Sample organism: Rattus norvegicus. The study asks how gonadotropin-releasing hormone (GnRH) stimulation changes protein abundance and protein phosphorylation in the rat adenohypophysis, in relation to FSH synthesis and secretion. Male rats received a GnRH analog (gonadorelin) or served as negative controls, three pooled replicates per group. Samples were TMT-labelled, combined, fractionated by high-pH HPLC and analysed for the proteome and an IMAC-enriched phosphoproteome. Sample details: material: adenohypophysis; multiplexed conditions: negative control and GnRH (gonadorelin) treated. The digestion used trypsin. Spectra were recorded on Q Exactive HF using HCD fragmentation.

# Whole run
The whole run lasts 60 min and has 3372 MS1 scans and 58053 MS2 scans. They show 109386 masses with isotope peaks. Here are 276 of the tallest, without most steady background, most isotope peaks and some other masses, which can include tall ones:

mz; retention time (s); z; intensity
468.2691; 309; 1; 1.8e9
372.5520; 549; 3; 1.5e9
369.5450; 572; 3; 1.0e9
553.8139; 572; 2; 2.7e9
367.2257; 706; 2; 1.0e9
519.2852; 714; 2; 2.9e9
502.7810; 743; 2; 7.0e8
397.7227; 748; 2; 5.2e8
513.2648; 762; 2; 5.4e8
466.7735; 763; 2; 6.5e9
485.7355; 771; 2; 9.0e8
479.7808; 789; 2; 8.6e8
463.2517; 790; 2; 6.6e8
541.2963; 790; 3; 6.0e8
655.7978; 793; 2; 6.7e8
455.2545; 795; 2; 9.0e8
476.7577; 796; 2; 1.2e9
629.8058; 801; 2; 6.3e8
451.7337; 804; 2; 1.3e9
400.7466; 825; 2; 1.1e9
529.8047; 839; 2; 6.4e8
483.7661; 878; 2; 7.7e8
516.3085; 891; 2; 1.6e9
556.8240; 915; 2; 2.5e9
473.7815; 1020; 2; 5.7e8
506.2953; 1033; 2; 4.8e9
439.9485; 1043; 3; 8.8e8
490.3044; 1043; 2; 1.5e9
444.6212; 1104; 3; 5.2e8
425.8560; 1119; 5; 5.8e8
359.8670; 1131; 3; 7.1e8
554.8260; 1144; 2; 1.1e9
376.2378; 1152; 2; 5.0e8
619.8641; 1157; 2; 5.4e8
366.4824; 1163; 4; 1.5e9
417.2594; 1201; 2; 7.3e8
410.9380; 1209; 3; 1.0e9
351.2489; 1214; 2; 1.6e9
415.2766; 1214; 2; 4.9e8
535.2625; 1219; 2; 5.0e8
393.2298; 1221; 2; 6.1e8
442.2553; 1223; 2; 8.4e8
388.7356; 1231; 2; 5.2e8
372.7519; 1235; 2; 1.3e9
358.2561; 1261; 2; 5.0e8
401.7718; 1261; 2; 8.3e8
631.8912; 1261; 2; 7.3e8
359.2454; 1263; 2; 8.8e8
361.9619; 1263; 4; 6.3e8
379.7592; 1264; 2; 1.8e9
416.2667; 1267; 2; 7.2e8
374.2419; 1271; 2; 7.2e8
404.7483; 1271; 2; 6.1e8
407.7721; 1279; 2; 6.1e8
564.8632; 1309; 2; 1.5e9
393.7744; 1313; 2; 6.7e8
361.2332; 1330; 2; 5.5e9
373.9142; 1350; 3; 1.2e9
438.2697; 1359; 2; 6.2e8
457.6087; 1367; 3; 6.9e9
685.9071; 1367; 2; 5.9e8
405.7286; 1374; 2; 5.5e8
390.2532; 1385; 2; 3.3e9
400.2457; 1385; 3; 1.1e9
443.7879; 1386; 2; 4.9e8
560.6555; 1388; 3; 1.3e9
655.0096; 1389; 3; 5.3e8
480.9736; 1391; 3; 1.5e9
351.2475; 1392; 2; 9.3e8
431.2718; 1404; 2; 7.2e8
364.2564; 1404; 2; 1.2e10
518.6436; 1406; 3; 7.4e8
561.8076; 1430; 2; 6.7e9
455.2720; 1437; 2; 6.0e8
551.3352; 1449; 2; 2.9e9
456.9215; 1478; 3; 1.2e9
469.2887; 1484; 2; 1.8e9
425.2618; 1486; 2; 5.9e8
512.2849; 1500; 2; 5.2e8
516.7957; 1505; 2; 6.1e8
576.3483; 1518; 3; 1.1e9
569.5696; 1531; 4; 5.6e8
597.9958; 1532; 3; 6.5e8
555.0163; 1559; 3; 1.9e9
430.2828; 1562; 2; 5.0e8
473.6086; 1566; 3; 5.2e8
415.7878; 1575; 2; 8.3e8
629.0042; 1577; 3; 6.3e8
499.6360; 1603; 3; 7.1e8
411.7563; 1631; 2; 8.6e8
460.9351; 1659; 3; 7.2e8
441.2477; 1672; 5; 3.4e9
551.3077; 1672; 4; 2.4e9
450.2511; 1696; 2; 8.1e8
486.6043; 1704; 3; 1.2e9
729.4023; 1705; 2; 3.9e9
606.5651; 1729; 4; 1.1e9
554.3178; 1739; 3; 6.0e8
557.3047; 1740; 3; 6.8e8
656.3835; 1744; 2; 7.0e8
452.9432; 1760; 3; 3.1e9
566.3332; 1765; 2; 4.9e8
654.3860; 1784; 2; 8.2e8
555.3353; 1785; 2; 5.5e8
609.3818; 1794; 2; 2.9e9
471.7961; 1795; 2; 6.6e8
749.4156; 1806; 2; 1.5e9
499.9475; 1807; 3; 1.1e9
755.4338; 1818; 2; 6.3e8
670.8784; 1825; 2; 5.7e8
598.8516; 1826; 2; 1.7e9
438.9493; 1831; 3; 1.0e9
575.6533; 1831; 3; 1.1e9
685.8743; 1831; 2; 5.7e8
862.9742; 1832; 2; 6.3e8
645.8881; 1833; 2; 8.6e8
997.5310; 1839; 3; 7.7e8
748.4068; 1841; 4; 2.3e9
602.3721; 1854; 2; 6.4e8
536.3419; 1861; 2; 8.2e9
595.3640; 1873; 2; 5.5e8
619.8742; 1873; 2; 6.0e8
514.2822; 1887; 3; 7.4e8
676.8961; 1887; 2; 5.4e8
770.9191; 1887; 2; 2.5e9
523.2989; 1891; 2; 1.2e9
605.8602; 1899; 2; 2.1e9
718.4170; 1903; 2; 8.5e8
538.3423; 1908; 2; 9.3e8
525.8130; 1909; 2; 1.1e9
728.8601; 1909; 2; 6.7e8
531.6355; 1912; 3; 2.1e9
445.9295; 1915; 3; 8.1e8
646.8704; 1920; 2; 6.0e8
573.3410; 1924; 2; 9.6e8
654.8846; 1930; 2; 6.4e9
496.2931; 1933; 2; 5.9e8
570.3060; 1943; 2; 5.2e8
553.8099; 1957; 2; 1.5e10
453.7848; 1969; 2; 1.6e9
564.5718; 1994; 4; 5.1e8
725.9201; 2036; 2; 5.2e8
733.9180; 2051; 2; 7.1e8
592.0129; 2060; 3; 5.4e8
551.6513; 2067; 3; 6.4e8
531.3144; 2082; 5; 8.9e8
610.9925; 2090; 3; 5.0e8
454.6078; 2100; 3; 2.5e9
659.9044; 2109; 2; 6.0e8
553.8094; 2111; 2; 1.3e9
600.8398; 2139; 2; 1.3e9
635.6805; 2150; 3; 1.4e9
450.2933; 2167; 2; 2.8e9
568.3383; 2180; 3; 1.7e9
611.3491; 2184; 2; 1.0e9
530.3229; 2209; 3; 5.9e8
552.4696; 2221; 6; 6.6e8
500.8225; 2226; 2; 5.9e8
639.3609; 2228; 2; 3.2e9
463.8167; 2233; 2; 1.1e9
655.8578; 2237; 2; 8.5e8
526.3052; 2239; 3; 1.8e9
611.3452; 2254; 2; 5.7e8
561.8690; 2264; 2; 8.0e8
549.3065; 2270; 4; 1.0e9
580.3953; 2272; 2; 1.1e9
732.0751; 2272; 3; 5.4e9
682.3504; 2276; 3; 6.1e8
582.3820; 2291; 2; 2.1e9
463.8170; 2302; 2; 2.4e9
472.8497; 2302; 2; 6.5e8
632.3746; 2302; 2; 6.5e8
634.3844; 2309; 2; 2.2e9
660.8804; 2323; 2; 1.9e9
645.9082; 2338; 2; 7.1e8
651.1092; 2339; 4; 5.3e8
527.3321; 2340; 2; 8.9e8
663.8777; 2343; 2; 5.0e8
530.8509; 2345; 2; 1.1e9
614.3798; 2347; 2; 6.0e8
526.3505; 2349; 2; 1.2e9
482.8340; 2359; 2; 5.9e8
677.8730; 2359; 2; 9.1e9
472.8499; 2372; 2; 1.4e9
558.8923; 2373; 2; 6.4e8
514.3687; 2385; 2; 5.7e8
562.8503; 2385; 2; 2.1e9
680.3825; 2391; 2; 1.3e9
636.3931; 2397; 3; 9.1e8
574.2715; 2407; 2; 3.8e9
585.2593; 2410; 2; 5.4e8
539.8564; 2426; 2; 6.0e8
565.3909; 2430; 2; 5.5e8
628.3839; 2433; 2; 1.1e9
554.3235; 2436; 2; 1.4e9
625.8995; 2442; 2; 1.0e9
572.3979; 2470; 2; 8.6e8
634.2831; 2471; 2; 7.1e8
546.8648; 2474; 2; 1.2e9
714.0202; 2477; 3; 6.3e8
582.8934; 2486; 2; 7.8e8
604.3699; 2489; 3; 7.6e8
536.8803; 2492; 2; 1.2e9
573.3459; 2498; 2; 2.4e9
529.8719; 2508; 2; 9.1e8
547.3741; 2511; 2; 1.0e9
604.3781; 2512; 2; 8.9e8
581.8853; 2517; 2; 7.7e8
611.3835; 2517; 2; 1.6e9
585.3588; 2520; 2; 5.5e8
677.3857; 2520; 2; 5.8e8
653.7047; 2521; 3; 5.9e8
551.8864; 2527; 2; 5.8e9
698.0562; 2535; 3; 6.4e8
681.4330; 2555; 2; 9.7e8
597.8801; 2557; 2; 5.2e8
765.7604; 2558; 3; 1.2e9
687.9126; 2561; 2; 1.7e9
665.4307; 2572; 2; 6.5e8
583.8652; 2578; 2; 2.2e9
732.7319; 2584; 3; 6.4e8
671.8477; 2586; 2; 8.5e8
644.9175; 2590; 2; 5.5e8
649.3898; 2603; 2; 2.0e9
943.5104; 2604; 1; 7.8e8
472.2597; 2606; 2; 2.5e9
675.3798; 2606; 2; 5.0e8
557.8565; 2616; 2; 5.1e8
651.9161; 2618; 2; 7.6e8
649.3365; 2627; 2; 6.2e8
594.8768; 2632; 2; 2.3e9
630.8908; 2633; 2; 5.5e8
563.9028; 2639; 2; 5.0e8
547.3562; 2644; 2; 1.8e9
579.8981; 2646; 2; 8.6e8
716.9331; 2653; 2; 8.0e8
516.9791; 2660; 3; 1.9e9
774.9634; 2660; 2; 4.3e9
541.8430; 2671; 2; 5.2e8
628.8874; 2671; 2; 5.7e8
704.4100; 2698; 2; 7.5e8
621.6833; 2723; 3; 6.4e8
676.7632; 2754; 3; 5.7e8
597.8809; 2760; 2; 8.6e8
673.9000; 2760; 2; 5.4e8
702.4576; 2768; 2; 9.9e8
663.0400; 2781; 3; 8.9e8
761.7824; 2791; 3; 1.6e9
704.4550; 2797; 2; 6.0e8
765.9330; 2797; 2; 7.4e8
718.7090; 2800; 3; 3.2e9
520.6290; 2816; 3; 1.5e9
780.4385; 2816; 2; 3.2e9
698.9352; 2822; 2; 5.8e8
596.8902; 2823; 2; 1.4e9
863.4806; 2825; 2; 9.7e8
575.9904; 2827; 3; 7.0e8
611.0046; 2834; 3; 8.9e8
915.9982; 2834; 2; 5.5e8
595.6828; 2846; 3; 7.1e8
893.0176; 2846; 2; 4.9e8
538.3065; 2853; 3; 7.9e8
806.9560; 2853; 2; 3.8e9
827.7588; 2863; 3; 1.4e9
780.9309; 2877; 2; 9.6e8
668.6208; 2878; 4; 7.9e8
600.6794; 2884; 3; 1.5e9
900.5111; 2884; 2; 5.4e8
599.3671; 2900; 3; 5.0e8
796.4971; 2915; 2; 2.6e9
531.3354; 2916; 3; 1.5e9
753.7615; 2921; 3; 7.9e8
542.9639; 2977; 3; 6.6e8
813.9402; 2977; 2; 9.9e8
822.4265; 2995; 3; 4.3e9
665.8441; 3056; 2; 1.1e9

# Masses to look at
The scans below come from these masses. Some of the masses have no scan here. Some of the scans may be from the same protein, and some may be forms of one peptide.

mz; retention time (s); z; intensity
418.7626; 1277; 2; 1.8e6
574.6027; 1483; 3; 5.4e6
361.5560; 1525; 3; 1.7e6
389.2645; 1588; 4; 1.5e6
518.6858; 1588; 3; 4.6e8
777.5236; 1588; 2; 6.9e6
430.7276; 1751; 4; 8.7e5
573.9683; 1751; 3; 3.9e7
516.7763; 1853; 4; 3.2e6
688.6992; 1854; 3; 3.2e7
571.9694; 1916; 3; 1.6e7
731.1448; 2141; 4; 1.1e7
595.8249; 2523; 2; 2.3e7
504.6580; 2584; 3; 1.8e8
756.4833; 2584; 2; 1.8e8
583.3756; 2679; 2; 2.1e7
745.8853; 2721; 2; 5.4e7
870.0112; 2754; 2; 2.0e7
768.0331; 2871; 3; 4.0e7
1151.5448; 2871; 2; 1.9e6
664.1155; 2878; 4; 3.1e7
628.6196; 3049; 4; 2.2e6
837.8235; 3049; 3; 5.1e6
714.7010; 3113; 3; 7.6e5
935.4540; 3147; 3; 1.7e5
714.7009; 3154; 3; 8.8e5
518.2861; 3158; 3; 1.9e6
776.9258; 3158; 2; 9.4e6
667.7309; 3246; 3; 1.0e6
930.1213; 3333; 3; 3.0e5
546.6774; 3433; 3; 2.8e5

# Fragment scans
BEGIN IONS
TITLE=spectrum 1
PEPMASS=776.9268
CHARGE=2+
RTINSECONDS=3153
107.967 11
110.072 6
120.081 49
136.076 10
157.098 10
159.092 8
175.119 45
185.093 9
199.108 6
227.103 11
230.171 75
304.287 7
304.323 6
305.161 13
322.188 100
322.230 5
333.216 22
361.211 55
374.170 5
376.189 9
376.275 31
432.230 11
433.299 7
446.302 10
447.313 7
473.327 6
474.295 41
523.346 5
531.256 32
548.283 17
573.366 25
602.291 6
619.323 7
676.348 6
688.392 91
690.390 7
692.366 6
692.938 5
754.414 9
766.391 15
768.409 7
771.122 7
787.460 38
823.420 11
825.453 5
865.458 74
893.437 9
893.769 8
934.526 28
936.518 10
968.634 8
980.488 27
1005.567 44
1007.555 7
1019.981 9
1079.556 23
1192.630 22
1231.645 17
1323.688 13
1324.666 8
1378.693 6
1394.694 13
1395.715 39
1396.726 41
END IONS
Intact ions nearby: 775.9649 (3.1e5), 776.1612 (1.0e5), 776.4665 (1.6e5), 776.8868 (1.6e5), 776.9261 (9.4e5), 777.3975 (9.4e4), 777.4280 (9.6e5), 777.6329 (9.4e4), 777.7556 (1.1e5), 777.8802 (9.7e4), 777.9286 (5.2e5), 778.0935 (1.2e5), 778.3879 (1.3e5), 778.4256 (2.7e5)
Best match: [TMT6plex]-MLVDVFAPEFR [0.99]
From: WASH complex subunit 4 (Washc4, A0ABK0LHS6)
Fragment matches:
immonium F: 120.081
y1+: 175.119
int(PE-CO): 199.108
int(PE): 227.103
tag ion: 230.171
y2-NH3+: 305.161
y2+: 322.188
a1+: 333.216
b1+: 361.211
int(PEF): 374.170
a2+: 446.302
b2+: 474.295
y4-NH3+: 531.256
y4+: 548.283
b3+: 573.366
y5-NH3+: 602.291
y5+: 619.323
b4+: 688.392
y6+: 766.391
precursor-NH3++: 768.409
b5+: 787.460
y7+: 865.458
b6+: 934.526
y8+: 980.488
b7+: 1005.567
y9+: 1079.556
y10+: 1192.630

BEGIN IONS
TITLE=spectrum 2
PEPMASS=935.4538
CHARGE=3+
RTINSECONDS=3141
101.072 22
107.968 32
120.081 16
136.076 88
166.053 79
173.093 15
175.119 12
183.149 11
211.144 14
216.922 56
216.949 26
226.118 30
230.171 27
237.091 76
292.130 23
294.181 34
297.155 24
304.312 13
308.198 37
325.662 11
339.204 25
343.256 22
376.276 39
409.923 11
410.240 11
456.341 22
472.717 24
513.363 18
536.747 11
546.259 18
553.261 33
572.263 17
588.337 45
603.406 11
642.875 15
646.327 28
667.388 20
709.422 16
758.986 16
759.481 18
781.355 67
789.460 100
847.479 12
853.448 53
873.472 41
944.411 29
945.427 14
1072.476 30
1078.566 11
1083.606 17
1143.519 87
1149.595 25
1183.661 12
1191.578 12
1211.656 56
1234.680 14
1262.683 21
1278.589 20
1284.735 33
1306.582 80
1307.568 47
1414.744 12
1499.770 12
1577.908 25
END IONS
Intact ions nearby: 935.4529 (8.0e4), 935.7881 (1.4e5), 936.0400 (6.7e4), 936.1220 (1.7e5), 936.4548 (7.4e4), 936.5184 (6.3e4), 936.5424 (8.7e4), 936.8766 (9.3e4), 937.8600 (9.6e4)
Best match: [TMT6plex]-YC[Carbamidomethyl]PMYQAYPPLPYVGEPQALAM[Oxidation] [0.90]
From: Alpha-1-macroglobulin (A1m, Q63041)
Fragment matches:
immonium Q: 101.072
immonium Y: 136.076
y1+: 166.053
y2-CH4SO+: 173.093
tag ion: 230.171
y2+: 237.091
int(PQA): 297.155
int(PPL): 308.198
int(PQAL): 410.240
int(PYVGE): 546.259
b2+: 553.261
y6+: 646.327
b4+: 781.355
b5+: 944.411
b6+: 1072.476
b7+: 1143.519
y11+: 1191.578
a8+: 1278.589
b8+: 1306.582

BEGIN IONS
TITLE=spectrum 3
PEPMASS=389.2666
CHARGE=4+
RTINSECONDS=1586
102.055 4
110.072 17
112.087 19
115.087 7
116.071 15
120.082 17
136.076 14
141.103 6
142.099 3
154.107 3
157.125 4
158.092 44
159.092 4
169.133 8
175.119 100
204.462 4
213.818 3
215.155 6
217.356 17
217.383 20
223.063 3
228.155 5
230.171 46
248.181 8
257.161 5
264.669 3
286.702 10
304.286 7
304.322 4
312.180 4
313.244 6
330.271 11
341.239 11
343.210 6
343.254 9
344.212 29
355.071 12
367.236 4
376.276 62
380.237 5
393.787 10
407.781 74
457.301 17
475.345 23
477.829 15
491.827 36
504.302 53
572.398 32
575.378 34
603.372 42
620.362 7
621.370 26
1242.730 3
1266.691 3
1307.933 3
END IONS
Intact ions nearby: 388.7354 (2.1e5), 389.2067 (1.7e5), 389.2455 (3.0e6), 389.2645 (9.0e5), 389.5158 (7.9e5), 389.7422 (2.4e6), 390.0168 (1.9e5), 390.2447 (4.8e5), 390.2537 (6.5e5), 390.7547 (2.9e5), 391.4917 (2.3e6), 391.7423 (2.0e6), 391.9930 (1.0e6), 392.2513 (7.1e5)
Best match: [TMT6plex]-NLK[TMT6plex]PAPVK[TMT6plex] [0.99]
From: Alpha-1-macroglobulin (A1m, Q63041)
Fragment matches:
tag ion: 230.171
y3++: 286.702
b1+: 344.212
y1+: 376.276
b3++: 407.781
b2+: 457.301
y2+: 475.345
b5++: 491.827
y3+: 572.398

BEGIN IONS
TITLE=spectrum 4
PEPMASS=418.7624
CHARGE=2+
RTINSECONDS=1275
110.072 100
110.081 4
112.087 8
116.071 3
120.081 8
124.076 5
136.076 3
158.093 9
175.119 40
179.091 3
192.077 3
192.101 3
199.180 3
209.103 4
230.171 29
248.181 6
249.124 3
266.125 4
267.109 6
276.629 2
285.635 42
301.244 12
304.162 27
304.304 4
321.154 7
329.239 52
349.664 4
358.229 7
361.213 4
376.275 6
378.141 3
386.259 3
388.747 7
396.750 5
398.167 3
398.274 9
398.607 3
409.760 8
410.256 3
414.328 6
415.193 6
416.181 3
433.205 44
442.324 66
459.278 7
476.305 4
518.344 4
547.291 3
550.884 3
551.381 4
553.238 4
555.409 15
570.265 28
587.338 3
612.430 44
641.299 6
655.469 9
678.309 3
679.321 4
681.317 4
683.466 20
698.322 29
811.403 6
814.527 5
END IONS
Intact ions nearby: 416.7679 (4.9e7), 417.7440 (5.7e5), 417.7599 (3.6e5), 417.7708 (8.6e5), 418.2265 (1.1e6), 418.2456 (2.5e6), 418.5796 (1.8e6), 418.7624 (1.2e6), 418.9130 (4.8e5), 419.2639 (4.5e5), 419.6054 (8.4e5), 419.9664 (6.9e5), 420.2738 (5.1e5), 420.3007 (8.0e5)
Best match: unknown
Seems to contain ions of: [TMT6plex]-VILGAHEER, 3+, precursor 418.25. Ions: y1+ 175.119, y2+ 304.162, y3+ 433.205, b2+ 442.324, b3+ 555.409, y4+ 570.265, b4+ 612.430, y5+ 641.299, b5+ 683.466, y6+ 698.322, y7+ 811.403

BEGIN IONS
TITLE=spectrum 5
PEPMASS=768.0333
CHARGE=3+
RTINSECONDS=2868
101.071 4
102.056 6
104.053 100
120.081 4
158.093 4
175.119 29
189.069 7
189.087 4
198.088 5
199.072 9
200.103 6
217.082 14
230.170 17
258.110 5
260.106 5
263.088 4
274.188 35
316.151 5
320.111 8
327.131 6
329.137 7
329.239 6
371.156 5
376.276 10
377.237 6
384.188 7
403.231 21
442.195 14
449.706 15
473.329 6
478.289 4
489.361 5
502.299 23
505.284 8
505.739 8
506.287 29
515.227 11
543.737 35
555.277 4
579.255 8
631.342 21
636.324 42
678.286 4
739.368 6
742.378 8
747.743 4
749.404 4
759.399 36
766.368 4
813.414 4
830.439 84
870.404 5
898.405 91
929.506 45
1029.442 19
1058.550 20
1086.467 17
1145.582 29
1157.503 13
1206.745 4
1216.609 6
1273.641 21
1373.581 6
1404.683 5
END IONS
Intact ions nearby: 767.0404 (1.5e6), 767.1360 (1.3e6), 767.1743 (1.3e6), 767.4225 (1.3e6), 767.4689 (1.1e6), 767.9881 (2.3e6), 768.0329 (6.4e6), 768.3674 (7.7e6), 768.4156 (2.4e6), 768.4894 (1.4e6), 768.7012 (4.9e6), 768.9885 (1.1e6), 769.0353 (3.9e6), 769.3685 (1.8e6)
Best match: [TMT6plex]-TSSMMMMGASEVAQEVEVR [0.99]
From: Alpha-1-macroglobulin (A1m, Q63041)
Fragment matches:
immonium Q: 101.071
immonium E: 102.056
immonium M: 104.053
y1-NH3+: 158.093
y1+: 175.119
int(MG): 189.069
int(SE-CO): 189.087
int(SE-H2O): 199.072
int(AQ): 200.103
int(SE): 217.082
tag ion: 230.170
int(QE): 258.110
int(MGA): 260.106
int(MM): 263.088
y2+: 274.188
int(SEV): 316.151
int(MMG): 320.111
y3+: 403.231
y4+: 502.299
b3+: 505.284
y5+: 631.342
b4+: 636.324
y6-NH3+: 742.378
y6+: 759.399
y7-NH3+: 813.414
y7+: 830.439
a6+: 870.404
b6+: 898.405
y8+: 929.506
b7+: 1029.442
y9+: 1058.550
b8+: 1086.467
y10+: 1145.582
b9+: 1157.503
y11+: 1216.609
y12+: 1273.641
b11+: 1373.581
y13+: 1404.683

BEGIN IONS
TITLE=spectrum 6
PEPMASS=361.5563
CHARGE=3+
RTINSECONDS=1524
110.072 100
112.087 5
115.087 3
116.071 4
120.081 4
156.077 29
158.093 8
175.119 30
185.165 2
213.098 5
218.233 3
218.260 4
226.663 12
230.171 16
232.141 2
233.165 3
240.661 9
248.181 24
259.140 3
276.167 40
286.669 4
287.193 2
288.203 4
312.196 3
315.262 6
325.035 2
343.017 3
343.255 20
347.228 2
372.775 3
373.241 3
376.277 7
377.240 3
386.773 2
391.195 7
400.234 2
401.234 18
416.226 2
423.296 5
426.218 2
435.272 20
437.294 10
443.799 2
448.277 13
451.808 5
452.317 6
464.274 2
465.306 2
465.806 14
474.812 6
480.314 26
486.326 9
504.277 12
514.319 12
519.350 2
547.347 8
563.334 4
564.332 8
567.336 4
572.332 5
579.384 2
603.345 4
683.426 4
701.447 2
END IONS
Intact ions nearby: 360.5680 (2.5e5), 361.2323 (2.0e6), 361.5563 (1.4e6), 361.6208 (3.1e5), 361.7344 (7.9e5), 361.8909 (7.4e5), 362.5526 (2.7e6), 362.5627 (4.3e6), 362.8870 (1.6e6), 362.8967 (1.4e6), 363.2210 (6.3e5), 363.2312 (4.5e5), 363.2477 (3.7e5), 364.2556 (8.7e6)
Best match: [TMT6plex]-LHVLDTR [0.99]
From: C-type lectin domain family 11 member A (Clec11a, O88201)
Fragment matches:
immonium H: 110.072
immonium R-NH3: 112.087
y1-NH3+: 158.093
y1+: 175.119
tag ion: 230.171
b2++: 240.661
y2-NH3+: 259.140
y2+: 276.167
a1+: 315.262
b1+: 343.255
y3+: 391.195
a2+: 452.317
b2+: 480.314
y4+: 504.277
b3+: 579.384
y5+: 603.345

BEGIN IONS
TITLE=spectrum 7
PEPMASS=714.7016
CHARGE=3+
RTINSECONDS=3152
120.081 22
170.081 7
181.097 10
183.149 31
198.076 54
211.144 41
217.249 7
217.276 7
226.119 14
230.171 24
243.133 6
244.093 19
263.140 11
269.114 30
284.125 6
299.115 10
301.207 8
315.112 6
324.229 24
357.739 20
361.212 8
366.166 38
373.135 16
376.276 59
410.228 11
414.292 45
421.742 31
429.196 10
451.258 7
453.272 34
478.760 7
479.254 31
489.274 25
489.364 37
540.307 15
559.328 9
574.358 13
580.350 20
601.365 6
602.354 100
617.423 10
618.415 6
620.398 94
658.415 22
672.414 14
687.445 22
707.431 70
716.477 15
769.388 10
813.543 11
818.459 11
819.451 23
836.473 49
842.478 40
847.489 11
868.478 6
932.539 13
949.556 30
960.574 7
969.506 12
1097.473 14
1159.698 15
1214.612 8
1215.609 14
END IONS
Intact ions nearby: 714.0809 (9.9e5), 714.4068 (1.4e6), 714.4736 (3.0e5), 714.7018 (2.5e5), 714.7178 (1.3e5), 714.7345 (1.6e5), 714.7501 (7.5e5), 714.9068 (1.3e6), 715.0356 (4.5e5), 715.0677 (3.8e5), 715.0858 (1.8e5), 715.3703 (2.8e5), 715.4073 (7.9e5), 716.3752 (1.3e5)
Best match: [TMT6plex]-SELLM[Oxidation]IIQMETQSSMR [0.90]
From: Importin 5 (Ipo5, A0ABK0LAL4)
Fragment matches:
tag ion: 230.171
b3+: 559.328
b4+: 672.414
b5+: 819.451
b6+: 932.539
y9+: 1097.473

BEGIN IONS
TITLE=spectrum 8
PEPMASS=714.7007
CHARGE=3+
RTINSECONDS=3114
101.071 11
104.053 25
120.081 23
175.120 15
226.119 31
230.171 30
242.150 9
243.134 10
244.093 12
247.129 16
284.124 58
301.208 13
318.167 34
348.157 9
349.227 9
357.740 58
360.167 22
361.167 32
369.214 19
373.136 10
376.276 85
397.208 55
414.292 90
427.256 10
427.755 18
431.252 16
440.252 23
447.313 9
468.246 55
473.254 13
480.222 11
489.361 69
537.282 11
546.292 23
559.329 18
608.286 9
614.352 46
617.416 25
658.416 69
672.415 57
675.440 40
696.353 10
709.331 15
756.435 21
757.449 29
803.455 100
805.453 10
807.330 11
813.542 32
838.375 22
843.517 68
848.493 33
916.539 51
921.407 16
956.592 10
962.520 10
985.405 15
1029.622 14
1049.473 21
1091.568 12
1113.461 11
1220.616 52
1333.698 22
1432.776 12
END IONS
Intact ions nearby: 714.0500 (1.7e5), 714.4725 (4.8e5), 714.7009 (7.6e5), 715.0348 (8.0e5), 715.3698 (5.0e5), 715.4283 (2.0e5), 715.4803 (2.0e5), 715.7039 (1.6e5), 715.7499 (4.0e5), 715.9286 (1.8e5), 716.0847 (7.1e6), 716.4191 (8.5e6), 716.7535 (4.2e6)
Best match: [TMT6plex]-SELLMIIQM[Oxidation]ETQSSMR [0.99]
From: Importin 5 (Ipo5, A0ABK0LAL4)
Fragment matches:
immonium Q: 101.071
immonium M: 104.053
y1+: 175.120
tag ion: 230.171
y4+: 480.222
b3+: 559.329
y5+: 608.286
b4+: 672.415
y6+: 709.331
b5+: 803.455
y7+: 838.375
b6+: 916.539
y8-CH4SO+: 921.407
y8+: 985.405
b7+: 1029.622
y9-CH4SO+: 1049.473
y9+: 1113.461

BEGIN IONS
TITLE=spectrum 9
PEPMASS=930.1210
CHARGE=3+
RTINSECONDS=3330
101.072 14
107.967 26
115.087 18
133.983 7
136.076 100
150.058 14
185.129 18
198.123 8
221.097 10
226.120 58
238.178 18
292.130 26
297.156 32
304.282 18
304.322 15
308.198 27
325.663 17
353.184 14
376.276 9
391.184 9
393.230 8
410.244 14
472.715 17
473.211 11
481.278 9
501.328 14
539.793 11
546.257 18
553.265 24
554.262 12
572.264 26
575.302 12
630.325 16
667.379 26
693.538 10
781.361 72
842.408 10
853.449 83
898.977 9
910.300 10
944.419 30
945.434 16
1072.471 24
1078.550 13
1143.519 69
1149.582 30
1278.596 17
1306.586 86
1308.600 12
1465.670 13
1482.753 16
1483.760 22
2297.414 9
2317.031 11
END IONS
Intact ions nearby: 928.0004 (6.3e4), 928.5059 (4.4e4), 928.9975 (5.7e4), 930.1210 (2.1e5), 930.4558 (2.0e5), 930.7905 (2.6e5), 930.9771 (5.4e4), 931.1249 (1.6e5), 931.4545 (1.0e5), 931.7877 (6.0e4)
Against scan 2, this peptide measures about 16.00 Da lighter. Shared peaks include that scan's b2+, b4+, b5+, b6+, b7+ and b8+. Shifted by that mass: that scan's y1+ to 150.058, y2+ to 221.097, y6+ to 630.325.
Best match: [TMT6plex]-YC[Carbamidomethyl]PMYQAYPPLPYVGEPQALAM [0.90]
From: Alpha-1-macroglobulin (A1m, Q63041)
Fragment matches:
immonium Q: 101.072
immonium Y: 136.076
y1+: 150.058
y2+: 221.097
int(PQA): 297.156
int(PPL): 308.198
b1+: 393.230
int(PQALA): 481.278
int(PYVGE): 546.257
b2+: 553.265
y6+: 630.325
int(PPLPYV): 667.379
b4+: 781.361
b5+: 944.419
b6+: 1072.471
b7+: 1143.519
b8+: 1306.586
y14+: 1482.753
y14+ 13C: 1483.760

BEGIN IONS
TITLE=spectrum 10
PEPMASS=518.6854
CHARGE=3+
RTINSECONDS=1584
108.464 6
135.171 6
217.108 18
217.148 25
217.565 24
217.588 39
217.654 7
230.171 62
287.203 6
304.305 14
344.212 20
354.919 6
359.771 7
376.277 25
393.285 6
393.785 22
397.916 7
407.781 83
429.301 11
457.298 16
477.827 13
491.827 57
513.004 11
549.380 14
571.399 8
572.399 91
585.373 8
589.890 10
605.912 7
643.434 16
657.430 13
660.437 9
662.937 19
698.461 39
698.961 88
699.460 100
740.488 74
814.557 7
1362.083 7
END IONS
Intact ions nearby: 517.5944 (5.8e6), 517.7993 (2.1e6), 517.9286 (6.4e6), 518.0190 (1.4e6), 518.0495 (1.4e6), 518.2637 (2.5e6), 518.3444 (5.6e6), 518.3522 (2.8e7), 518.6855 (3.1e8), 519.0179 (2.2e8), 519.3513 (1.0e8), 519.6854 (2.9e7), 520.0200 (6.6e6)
Same neutral mass as scan 3, at another charge and at about the same time. Shared peaks include that scan's b1+, b2+, b3++, b5++, y1+ and y3+.
Best match: [TMT6plex]-NLK[TMT6plex]PAPVK[TMT6plex] [0.99]
From: Alpha-1-macroglobulin (A1m, Q63041)
Fragment matches:
tag ion: 230.171
b1+: 344.212
y1+: 376.277
b3++: 407.781
a2+: 429.301
b2+: 457.298
b5++: 491.827
precursor-NH3+++: 513.004
y6++: 549.380
y3+: 572.399
b7++: 589.890
y7++: 605.912
y4+: 643.434
y5+: 740.488
b3+: 814.557

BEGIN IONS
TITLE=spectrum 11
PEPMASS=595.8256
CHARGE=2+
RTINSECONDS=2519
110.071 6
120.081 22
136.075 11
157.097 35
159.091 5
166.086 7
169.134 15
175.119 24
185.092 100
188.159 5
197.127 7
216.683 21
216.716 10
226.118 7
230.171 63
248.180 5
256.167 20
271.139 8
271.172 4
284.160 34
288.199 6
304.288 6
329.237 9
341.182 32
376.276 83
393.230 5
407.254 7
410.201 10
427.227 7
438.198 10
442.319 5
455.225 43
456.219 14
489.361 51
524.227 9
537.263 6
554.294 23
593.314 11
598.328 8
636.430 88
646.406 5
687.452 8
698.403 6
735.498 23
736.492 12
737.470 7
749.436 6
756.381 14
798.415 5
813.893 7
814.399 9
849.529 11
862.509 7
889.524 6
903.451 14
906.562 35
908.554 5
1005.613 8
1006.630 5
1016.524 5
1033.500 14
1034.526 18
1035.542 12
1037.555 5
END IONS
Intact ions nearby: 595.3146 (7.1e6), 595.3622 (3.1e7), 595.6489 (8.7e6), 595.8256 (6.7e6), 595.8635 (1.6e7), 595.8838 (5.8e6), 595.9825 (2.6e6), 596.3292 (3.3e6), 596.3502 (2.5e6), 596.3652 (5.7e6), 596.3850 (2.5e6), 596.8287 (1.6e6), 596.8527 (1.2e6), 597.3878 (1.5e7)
Best match: [TMT6plex]-YAEYFLR [0.35] or something unlisted [0.65]
From: Importin 5 (Ipo5, A0ABK0LAL4), if the peptide is right
Fragment matches:
immonium F: 120.081
immonium Y: 136.075
y1+: 175.119
tag ion: 230.171
y2-NH3+: 271.172
y2+: 288.199
b1+: 393.230
b3+: 593.314
y4+: 598.328
b4+: 756.381
y6+: 798.415
b5+: 903.451
b6+: 1016.524

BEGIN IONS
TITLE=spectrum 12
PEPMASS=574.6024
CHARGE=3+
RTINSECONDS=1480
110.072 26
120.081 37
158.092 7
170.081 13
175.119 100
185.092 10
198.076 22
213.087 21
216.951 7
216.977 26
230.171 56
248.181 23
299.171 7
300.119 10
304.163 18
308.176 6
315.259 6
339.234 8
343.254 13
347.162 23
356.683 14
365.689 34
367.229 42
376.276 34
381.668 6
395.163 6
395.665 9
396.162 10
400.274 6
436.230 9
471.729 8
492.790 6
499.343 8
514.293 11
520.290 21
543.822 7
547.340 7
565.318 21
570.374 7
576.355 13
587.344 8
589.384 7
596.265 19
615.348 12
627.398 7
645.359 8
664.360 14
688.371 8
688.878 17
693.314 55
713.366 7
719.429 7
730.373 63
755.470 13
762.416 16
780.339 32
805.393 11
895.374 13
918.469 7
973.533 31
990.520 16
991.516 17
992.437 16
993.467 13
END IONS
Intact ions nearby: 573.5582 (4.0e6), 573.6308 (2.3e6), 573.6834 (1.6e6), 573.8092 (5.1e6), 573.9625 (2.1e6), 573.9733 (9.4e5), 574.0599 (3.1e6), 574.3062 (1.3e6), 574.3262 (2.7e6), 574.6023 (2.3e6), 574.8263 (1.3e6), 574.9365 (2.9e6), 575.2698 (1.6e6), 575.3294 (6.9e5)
Best match: [TMT6plex]-HFTDPDSPC[Carbamidomethyl]FNR [0.99]
From: E3 ubiquitin-protein ligase RNF14 (Rnf14, A6J3G1)
Fragment matches:
immonium H: 110.072
immonium F: 120.081
y1-NH3+: 158.092
y1+: 175.119
int(SP): 185.092
int(DP): 213.087
tag ion: 230.171
b3-H2O++: 299.171
int(PDS): 300.119
b3++: 308.176
a1+: 339.234
y5++: 347.162
b4-H2O++: 356.683
b4++: 365.689
b1+: 367.229
y6-H2O++: 381.668
y3+: 436.230
b6++: 471.729
b2+: 514.293
a3+: 587.344
y4+: 596.265
b3+: 615.348
y5+: 693.314
b4+: 730.373
y6+: 780.339
y7+: 895.374
y8+: 992.437

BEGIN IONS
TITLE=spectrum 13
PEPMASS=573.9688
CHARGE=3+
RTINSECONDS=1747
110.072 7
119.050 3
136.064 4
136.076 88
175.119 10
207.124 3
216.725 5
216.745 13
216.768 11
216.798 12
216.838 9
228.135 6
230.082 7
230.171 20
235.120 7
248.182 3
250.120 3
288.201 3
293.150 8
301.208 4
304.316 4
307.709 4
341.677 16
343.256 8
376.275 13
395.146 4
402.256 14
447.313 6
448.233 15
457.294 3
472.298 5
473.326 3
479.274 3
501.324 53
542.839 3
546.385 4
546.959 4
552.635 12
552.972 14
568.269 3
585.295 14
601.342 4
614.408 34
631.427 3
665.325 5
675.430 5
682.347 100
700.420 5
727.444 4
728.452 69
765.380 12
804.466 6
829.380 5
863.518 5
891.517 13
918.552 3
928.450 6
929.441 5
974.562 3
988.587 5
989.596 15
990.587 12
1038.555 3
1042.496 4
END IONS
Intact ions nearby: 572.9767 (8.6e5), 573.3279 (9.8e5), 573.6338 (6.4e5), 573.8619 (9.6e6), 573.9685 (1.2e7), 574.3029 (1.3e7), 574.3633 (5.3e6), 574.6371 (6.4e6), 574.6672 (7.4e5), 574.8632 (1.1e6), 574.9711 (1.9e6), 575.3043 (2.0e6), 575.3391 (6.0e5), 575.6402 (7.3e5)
Best match: [TMT6plex]-ATVLNYM[Oxidation]PHC[Carbamidomethyl]IR [0.99]
From: Alpha-1-macroglobulin (A1m, Q63041)
Fragment matches:
immonium H: 110.072
immonium Y: 136.076
y1+: 175.119
int(PH-CO): 207.124
int(LN): 228.135
tag ion: 230.171
int(PH): 235.120
y2+: 288.201
y4++: 293.150
b1+: 301.208
y5++: 341.677
b2+: 402.256
y3+: 448.233
a3+: 473.326
b3+: 501.324
precursor-CH4SO+++: 552.635
precursor-CH4SO+++ 13C: 552.972
y4-NH3+: 568.269
y4+: 585.295
b4+: 614.408
y5-NH3+: 665.325
y5+: 682.347
b5+: 728.452
y6-CH4SO+: 765.380
y6+: 829.380
a6+: 863.518
b6+: 891.517
y7-CH4SO+: 928.450
b7+: 1038.555
y8-CH4SO+: 1042.496

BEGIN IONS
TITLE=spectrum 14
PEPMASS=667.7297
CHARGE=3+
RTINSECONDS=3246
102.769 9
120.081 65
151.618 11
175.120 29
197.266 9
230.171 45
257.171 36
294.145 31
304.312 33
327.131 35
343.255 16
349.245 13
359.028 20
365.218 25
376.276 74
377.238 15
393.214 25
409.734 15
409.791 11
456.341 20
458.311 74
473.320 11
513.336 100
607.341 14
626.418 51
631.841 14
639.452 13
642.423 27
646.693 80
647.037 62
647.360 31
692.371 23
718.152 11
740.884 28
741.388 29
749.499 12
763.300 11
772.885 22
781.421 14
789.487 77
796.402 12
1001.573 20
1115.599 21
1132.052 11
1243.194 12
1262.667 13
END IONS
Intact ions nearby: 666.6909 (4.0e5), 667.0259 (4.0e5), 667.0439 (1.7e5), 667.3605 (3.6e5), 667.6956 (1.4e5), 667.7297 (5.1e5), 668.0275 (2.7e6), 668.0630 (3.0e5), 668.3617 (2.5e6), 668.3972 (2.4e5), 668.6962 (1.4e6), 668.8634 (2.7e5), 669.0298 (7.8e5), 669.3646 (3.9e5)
Best match: [TMT6plex]-IIWFPDNFLIHK[TMT6plex] [0.99]
From: WASH complex subunit 4 (Washc4, A0ABK0LHS6)
Fragment matches:
immonium F: 120.081
tag ion: 230.171
y2++: 257.171
int(PDN): 327.131
b1+: 343.255
y1+: 376.276
b2+: 456.341
y2+: 513.336
y3+: 626.418
b3+: 642.423
b4+: 789.487
b6+: 1001.573
b7+: 1115.599
b8+: 1262.667

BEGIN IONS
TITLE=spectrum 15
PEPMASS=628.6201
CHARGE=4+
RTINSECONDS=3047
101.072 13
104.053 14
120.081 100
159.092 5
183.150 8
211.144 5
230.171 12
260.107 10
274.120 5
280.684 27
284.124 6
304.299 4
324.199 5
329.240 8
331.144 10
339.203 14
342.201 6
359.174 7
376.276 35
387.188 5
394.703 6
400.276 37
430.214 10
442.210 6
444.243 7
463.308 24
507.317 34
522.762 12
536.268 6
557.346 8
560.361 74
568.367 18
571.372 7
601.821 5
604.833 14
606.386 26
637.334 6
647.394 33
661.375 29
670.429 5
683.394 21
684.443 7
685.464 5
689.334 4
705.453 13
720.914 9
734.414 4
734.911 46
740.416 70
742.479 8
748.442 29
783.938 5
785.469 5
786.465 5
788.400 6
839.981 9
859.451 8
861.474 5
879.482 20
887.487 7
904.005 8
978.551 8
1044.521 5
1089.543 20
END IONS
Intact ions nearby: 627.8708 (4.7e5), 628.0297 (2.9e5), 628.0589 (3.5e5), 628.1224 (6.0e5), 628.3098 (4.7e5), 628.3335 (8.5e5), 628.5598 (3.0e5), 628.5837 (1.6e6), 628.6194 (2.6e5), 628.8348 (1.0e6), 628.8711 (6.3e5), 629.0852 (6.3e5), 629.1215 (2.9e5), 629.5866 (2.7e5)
Best match: [TMT6plex]-TFK[TMT6plex]DEELFPLQVVMK[TMT6plex] [0.99]
From: WASH complex subunit 4 (Washc4, A0ABK0LHS6)
Fragment matches:
immonium Q: 101.072
immonium M: 104.053
immonium F: 120.081
tag ion: 230.171
int(PLQ): 339.203
y1+: 376.276
y2+: 507.317
b6++: 604.833
y3+: 606.386
b7++: 661.375
y4+: 705.453
b8++: 734.911
b10++: 839.981
b11++: 904.005
Looks chimeric with: [TMT6plex]-VAPADGFSDLAMQVMTSPSK[TMT6plex], 4+, precursor 628.33. Ions: b2+ 400.276, y2+ 463.308, y3+ 560.361, b4+ 568.367, y4+ 647.394, b5+ 683.394, b6+ 740.416, y5+ 748.442, y6+ 879.482, b7+ 887.487, y7+ 978.551, b9+ 1089.543

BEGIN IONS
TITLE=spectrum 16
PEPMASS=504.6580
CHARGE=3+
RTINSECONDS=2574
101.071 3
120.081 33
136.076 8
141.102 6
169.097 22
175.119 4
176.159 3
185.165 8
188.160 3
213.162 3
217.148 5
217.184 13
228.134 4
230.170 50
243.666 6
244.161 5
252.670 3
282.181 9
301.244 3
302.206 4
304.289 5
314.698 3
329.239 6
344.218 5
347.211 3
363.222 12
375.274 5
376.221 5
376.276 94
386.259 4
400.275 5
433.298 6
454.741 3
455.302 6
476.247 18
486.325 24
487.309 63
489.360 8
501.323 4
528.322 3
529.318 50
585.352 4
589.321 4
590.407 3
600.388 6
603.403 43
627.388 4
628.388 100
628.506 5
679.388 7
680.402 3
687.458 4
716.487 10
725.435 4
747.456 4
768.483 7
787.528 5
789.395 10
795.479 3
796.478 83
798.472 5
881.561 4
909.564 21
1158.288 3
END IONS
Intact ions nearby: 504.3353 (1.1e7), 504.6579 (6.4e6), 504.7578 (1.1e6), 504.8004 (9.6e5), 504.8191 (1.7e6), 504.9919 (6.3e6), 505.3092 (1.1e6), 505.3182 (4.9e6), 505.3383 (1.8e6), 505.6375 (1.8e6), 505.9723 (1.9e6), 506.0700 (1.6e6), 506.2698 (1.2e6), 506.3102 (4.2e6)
Best match: [TMT6plex]-VAEVPALVQK[TMT6plex] [0.99]
From: Alpha-1-macroglobulin (A1m, Q63041)
Fragment matches:
immonium Q: 101.071
int(PA-CO): 141.102
int(PA): 169.097
int(LV-CO): 185.165
int(LV): 213.162
int(VQ): 228.134
tag ion: 230.170
y2-NH3++: 244.161
y2++: 252.670
int(PAL): 282.181
a1+: 301.244
y3++: 302.206
b1+: 329.239
y1+: 376.276
b2+: 400.275
y2-H2O+: 486.325
y2-NH3+: 487.309
a3+: 501.323
b3+: 529.318
y3+: 603.403
b4+: 628.388
y4+: 716.487
b5+: 725.435
a6+: 768.483
y5+: 787.528
b6+: 796.478
a7+: 881.561
b7+: 909.564

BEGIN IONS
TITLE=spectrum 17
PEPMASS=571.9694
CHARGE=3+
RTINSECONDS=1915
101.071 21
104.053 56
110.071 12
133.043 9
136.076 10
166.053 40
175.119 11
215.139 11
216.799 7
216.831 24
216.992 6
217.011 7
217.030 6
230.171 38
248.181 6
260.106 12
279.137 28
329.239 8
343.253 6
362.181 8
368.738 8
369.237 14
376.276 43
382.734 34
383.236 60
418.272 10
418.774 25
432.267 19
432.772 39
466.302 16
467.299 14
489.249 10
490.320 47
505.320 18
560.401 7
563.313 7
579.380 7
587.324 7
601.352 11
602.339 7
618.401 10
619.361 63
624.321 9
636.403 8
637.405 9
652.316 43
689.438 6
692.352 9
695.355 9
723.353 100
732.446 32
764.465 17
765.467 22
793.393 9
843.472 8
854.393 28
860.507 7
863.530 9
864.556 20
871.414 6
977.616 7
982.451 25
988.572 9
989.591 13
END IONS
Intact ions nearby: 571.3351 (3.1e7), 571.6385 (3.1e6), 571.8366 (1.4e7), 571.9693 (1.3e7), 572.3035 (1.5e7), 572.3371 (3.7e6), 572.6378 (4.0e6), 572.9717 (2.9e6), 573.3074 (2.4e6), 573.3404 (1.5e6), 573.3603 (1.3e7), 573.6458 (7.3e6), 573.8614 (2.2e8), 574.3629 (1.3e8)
Best match: unknown

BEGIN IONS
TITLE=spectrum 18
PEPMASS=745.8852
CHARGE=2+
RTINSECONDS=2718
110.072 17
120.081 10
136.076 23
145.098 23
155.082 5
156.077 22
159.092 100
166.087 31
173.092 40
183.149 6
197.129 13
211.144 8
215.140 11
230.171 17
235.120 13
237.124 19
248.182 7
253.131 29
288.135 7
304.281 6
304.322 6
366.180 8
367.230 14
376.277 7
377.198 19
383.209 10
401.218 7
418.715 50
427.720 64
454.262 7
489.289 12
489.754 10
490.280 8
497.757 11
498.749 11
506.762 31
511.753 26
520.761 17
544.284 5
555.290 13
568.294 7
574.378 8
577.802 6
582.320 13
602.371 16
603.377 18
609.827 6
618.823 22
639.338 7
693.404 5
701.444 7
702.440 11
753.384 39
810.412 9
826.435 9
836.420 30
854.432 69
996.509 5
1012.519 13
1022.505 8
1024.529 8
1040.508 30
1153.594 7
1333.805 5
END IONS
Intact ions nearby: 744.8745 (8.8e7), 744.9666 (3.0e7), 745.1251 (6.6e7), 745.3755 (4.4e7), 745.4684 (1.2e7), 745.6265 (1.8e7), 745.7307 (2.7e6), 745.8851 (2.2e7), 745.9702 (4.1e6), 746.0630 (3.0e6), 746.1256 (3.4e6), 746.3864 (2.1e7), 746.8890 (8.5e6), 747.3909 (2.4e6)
Best match: [TMT6plex]-HSQGNTWLTAF [0.99]
From: Alpha-1-macroglobulin (A1m, Q63041)
Fragment matches:
immonium H: 110.072
immonium F: 120.081
int(TA-CO): 145.098
int(TA-H2O): 155.082
immonium W: 159.092
y1+: 166.087
int(TA): 173.092
int(LT-H2O): 197.129
int(LT): 215.140
tag ion: 230.171
y2+: 237.124
int(TW): 288.135
b1+: 367.230
b5++: 377.198
int(TWL-H2O): 383.209
int(TWL): 401.218
b6-H2O++: 418.715
b6++: 427.720
b2+: 454.262
b7-H2O++: 511.753
b7++: 520.761
b8-H2O++: 568.294
b3+: 582.320
b9-H2O++: 618.823
b4+: 639.338
b5+: 753.384
a6+: 826.435
b6-H2O+: 836.420
b6+: 854.432
a7+: 1012.519
b7-H2O+: 1022.505
b7+: 1040.508
b8+: 1153.594

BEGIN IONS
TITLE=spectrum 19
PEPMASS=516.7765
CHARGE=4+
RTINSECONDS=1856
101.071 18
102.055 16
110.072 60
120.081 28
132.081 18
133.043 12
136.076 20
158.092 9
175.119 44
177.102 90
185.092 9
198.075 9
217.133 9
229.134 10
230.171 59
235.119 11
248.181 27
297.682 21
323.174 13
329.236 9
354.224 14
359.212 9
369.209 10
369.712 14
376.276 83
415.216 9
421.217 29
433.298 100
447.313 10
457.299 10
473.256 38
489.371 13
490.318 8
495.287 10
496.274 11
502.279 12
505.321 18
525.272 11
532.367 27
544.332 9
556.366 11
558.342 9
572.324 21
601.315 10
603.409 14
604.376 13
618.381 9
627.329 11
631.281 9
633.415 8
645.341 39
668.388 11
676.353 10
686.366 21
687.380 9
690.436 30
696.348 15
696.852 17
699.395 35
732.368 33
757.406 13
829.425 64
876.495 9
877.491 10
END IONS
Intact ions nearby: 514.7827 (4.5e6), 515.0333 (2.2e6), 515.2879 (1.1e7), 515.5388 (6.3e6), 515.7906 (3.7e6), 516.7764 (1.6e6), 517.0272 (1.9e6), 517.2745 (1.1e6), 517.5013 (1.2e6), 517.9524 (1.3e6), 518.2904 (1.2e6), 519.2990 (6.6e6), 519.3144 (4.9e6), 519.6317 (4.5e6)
Best match: [TMT6plex]-ENVNATENC[Carbamidomethyl]ISAVGK[TMT6plex] [0.99]
From: Importin 5 (Ipo5, A0ABK0LAL4)
Fragment matches:
immonium E: 102.055
immonium C(cam): 133.043
tag ion: 230.171
b1+: 359.212
y1+: 376.276
y2+: 433.298
b2+: 473.256
y3+: 532.367
a3+: 544.332
b3+: 572.324
y4+: 603.409
y10-H2O++: 645.341
b4+: 686.366
y5+: 690.436
b5+: 757.406

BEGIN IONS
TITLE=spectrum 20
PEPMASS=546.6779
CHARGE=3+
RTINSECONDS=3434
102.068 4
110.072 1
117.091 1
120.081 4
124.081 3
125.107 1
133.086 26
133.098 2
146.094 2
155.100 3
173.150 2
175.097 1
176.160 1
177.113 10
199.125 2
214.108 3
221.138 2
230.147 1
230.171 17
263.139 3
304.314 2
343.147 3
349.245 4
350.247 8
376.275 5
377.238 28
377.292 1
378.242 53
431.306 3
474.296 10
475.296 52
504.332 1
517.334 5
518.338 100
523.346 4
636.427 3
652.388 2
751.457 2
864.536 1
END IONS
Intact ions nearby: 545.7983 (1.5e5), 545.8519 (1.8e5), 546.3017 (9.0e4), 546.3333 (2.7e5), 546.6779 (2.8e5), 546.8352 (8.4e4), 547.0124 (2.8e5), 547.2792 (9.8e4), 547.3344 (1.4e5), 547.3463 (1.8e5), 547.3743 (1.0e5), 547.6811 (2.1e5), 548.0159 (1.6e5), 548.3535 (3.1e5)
Best match: no confident match

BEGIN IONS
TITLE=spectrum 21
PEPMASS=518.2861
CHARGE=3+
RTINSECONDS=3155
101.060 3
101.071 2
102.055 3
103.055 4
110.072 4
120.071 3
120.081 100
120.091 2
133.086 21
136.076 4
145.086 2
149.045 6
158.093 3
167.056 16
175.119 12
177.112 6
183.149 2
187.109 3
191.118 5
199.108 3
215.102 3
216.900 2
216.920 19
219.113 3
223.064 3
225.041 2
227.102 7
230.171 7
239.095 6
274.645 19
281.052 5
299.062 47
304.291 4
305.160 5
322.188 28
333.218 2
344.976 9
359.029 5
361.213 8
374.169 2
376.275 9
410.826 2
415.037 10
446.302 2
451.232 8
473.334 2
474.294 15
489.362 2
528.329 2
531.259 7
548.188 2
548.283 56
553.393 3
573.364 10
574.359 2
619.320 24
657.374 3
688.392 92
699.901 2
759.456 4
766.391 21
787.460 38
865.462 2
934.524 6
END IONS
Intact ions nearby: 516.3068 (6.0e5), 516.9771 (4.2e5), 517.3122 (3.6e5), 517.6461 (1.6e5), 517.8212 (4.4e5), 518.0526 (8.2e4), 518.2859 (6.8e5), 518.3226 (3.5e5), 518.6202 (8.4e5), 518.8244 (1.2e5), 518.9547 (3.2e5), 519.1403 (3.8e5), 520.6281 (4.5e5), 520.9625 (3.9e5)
The same neutral mass as scan 1, in a different charge state and at about the same time. Recurring here: scan 1's b5+, b6+, y1+, y2+, y4+, y5+, y6+ and y7+.
Best match: [TMT6plex]-MLVDVFAPEFR [0.99]
From: WASH complex subunit 4 (Washc4, A0ABK0LHS6)
Fragment matches:
immonium E: 102.055
immonium F: 120.081
y1-NH3+: 158.093
y1+: 175.119
int(VD-CO): 187.109
int(FA-CO): 191.118
int(PE-CO): 199.108
int(VD): 215.102
int(FA): 219.113
int(PE): 227.102
tag ion: 230.171
y4++: 274.645
y2-NH3+: 305.160
y2+: 322.188
a1+: 333.218
b1+: 361.213
int(PEF): 374.169
a2+: 446.302
y3+: 451.232
b2+: 474.294
y4-NH3+: 531.259
y4+: 548.283
b3+: 573.364
y5+: 619.320
b4+: 688.392
y6+: 766.391
b5+: 787.460
y7+: 865.462
b6+: 934.524

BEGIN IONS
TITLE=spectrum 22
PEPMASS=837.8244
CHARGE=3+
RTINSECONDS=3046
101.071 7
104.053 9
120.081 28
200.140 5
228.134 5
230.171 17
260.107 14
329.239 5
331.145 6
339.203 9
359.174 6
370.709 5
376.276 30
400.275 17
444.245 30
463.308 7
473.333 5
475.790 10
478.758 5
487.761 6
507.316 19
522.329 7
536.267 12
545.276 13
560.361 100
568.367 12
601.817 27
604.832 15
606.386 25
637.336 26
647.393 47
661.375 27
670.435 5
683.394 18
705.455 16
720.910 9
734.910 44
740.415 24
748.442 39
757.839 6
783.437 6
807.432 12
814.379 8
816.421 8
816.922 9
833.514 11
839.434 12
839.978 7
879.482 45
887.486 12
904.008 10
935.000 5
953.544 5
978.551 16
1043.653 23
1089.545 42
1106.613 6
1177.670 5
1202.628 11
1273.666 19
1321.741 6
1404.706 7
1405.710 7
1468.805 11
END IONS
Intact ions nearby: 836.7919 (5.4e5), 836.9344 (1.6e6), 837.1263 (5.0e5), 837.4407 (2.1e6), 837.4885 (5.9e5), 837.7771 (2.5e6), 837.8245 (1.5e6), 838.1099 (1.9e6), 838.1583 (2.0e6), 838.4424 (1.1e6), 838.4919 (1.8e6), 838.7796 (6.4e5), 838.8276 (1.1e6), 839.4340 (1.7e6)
The same neutral mass as scan 15, in a different charge state and at about the same time. Shared peaks include scan 15's b7++, b8++, b10++, b11++, y1+, y2+, y3+ and y4+.
Best match: [TMT6plex]-TFK[TMT6plex]DEELFPLQVVMK[TMT6plex] [0.99]
From: WASH complex subunit 4 (Washc4, A0ABK0LHS6)
Fragment matches:
immonium Q: 101.071
immonium M: 104.053
immonium F: 120.081
tag ion: 230.171
int(PLQ): 339.203
y1+: 376.276
b4++: 475.790
y2+: 507.316
y7++: 522.329
b6++: 604.832
y3+: 606.386
b7++: 661.375
y4+: 705.455
b8++: 734.910
b9++: 783.437
y5+: 833.514
b10++: 839.978
b11++: 904.008
b12++: 953.544
y7+: 1043.653
b7+: 1321.741
b8+: 1468.805

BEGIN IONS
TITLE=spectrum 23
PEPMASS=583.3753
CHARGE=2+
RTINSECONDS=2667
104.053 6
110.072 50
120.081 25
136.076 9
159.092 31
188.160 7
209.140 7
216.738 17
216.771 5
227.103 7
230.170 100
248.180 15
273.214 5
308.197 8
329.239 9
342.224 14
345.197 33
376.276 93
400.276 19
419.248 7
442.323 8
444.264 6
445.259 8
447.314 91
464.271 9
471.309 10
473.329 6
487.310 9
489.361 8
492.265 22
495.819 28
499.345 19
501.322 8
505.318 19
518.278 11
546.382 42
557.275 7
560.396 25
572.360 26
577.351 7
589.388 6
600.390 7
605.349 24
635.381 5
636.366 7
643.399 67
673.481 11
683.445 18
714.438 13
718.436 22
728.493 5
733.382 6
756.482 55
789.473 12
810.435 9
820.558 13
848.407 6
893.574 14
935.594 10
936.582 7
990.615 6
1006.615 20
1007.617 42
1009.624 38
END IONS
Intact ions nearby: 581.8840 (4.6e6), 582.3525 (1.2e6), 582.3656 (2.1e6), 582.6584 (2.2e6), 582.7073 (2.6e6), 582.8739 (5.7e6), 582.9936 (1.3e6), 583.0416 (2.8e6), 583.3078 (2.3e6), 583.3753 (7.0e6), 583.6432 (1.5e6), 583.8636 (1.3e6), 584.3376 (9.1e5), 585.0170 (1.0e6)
Best match: no reliable match
Seems to contain ions of: [TMT6plex]-ASLAALPPLHVAK[TMT6plex], 3+, precursor 582.71. Ions: y1+ 376.276, y2+ 447.314, b3+ 501.322, y3+ 546.382, b4+ 572.360, b5+ 643.399, y4+ 683.445, b6+ 756.482, y6+ 893.574

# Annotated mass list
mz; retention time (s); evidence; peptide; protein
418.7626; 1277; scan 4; unknown; -
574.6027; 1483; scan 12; [TMT6plex]-HFTDPDSPC[Carbamidomethyl]FNR; Rnf14
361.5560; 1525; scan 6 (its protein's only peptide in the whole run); [TMT6plex]-LHVLDTR; Clec11a (rests on one peptide)
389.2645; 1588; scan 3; [TMT6plex]-NLK[TMT6plex]PAPVK[TMT6plex]; A1m
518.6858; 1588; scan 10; [TMT6plex]-NLK[TMT6plex]PAPVK[TMT6plex]; A1m
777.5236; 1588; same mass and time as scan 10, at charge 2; [TMT6plex]-NLK[TMT6plex]PAPVK[TMT6plex]; A1m
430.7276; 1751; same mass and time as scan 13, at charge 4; [TMT6plex]-ATVLNYM[Oxidation]PHC[Carbamidomethyl]IR; A1m
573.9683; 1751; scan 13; [TMT6plex]-ATVLNYM[Oxidation]PHC[Carbamidomethyl]IR; A1m
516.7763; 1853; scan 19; [TMT6plex]-ENVNATENC[Carbamidomethyl]ISAVGK[TMT6plex]; Ipo5
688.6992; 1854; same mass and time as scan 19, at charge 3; [TMT6plex]-ENVNATENC[Carbamidomethyl]ISAVGK[TMT6plex]; Ipo5
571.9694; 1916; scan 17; unknown; -
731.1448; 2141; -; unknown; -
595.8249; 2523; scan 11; [TMT6plex]-YAEYFLR (only a guess); Ipo5, if the peptide is right
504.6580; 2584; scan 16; [TMT6plex]-VAEVPALVQK[TMT6plex]; A1m
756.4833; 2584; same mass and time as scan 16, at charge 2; [TMT6plex]-VAEVPALVQK[TMT6plex]; A1m
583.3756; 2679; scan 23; unknown; -
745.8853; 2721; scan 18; [TMT6plex]-HSQGNTWLTAF; A1m
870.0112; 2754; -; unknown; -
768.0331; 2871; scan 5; [TMT6plex]-TSSMMMMGASEVAQEVEVR; A1m
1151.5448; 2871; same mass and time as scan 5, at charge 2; [TMT6plex]-TSSMMMMGASEVAQEVEVR; A1m
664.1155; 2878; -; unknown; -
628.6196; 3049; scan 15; [TMT6plex]-TFK[TMT6plex]DEELFPLQVVMK[TMT6plex]; Washc4
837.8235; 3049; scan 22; [TMT6plex]-TFK[TMT6plex]DEELFPLQVVMK[TMT6plex]; Washc4
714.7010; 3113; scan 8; [TMT6plex]-SELLMIIQM[Oxidation]ETQSSMR; Ipo5
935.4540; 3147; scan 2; [TMT6plex]-YC[Carbamidomethyl]PMYQAYPPLPYVGEPQALAM[Oxidation]; A1m
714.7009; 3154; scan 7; [TMT6plex]-SELLM[Oxidation]IIQMETQSSMR; Ipo5
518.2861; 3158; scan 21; [TMT6plex]-MLVDVFAPEFR; Washc4
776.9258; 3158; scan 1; [TMT6plex]-MLVDVFAPEFR; Washc4
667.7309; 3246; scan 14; [TMT6plex]-IIWFPDNFLIHK[TMT6plex]; Washc4
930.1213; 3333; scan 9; [TMT6plex]-YC[Carbamidomethyl]PMYQAYPPLPYVGEPQALAM; A1m
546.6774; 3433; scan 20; unknown; -

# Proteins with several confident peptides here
- Scans 1, 14, 15, 21 and 22: 3 peptides of WASH complex subunit 4 (Washc4, A0ABK0LHS6). These scans cover residues 356-367, 571-585 and 993-1003 of its 1188 residues.
- Scans 2, 3, 5, 9, 10, 13, 16 and 18: 6 peptides of Alpha-1-macroglobulin (A1m, Q63041). These scans cover residues 688-709, 724-742, 826-837, 901-910, 1049-1059 and 1465-1472 of its 1500 residues.
- Scans 7, 8 and 19: 2 peptides of Importin 5 (Ipo5, A0ABK0LAL4). These scans cover residues 236-251 and 1109-1123 of its 1242 residues. Scan 11 may belong here too.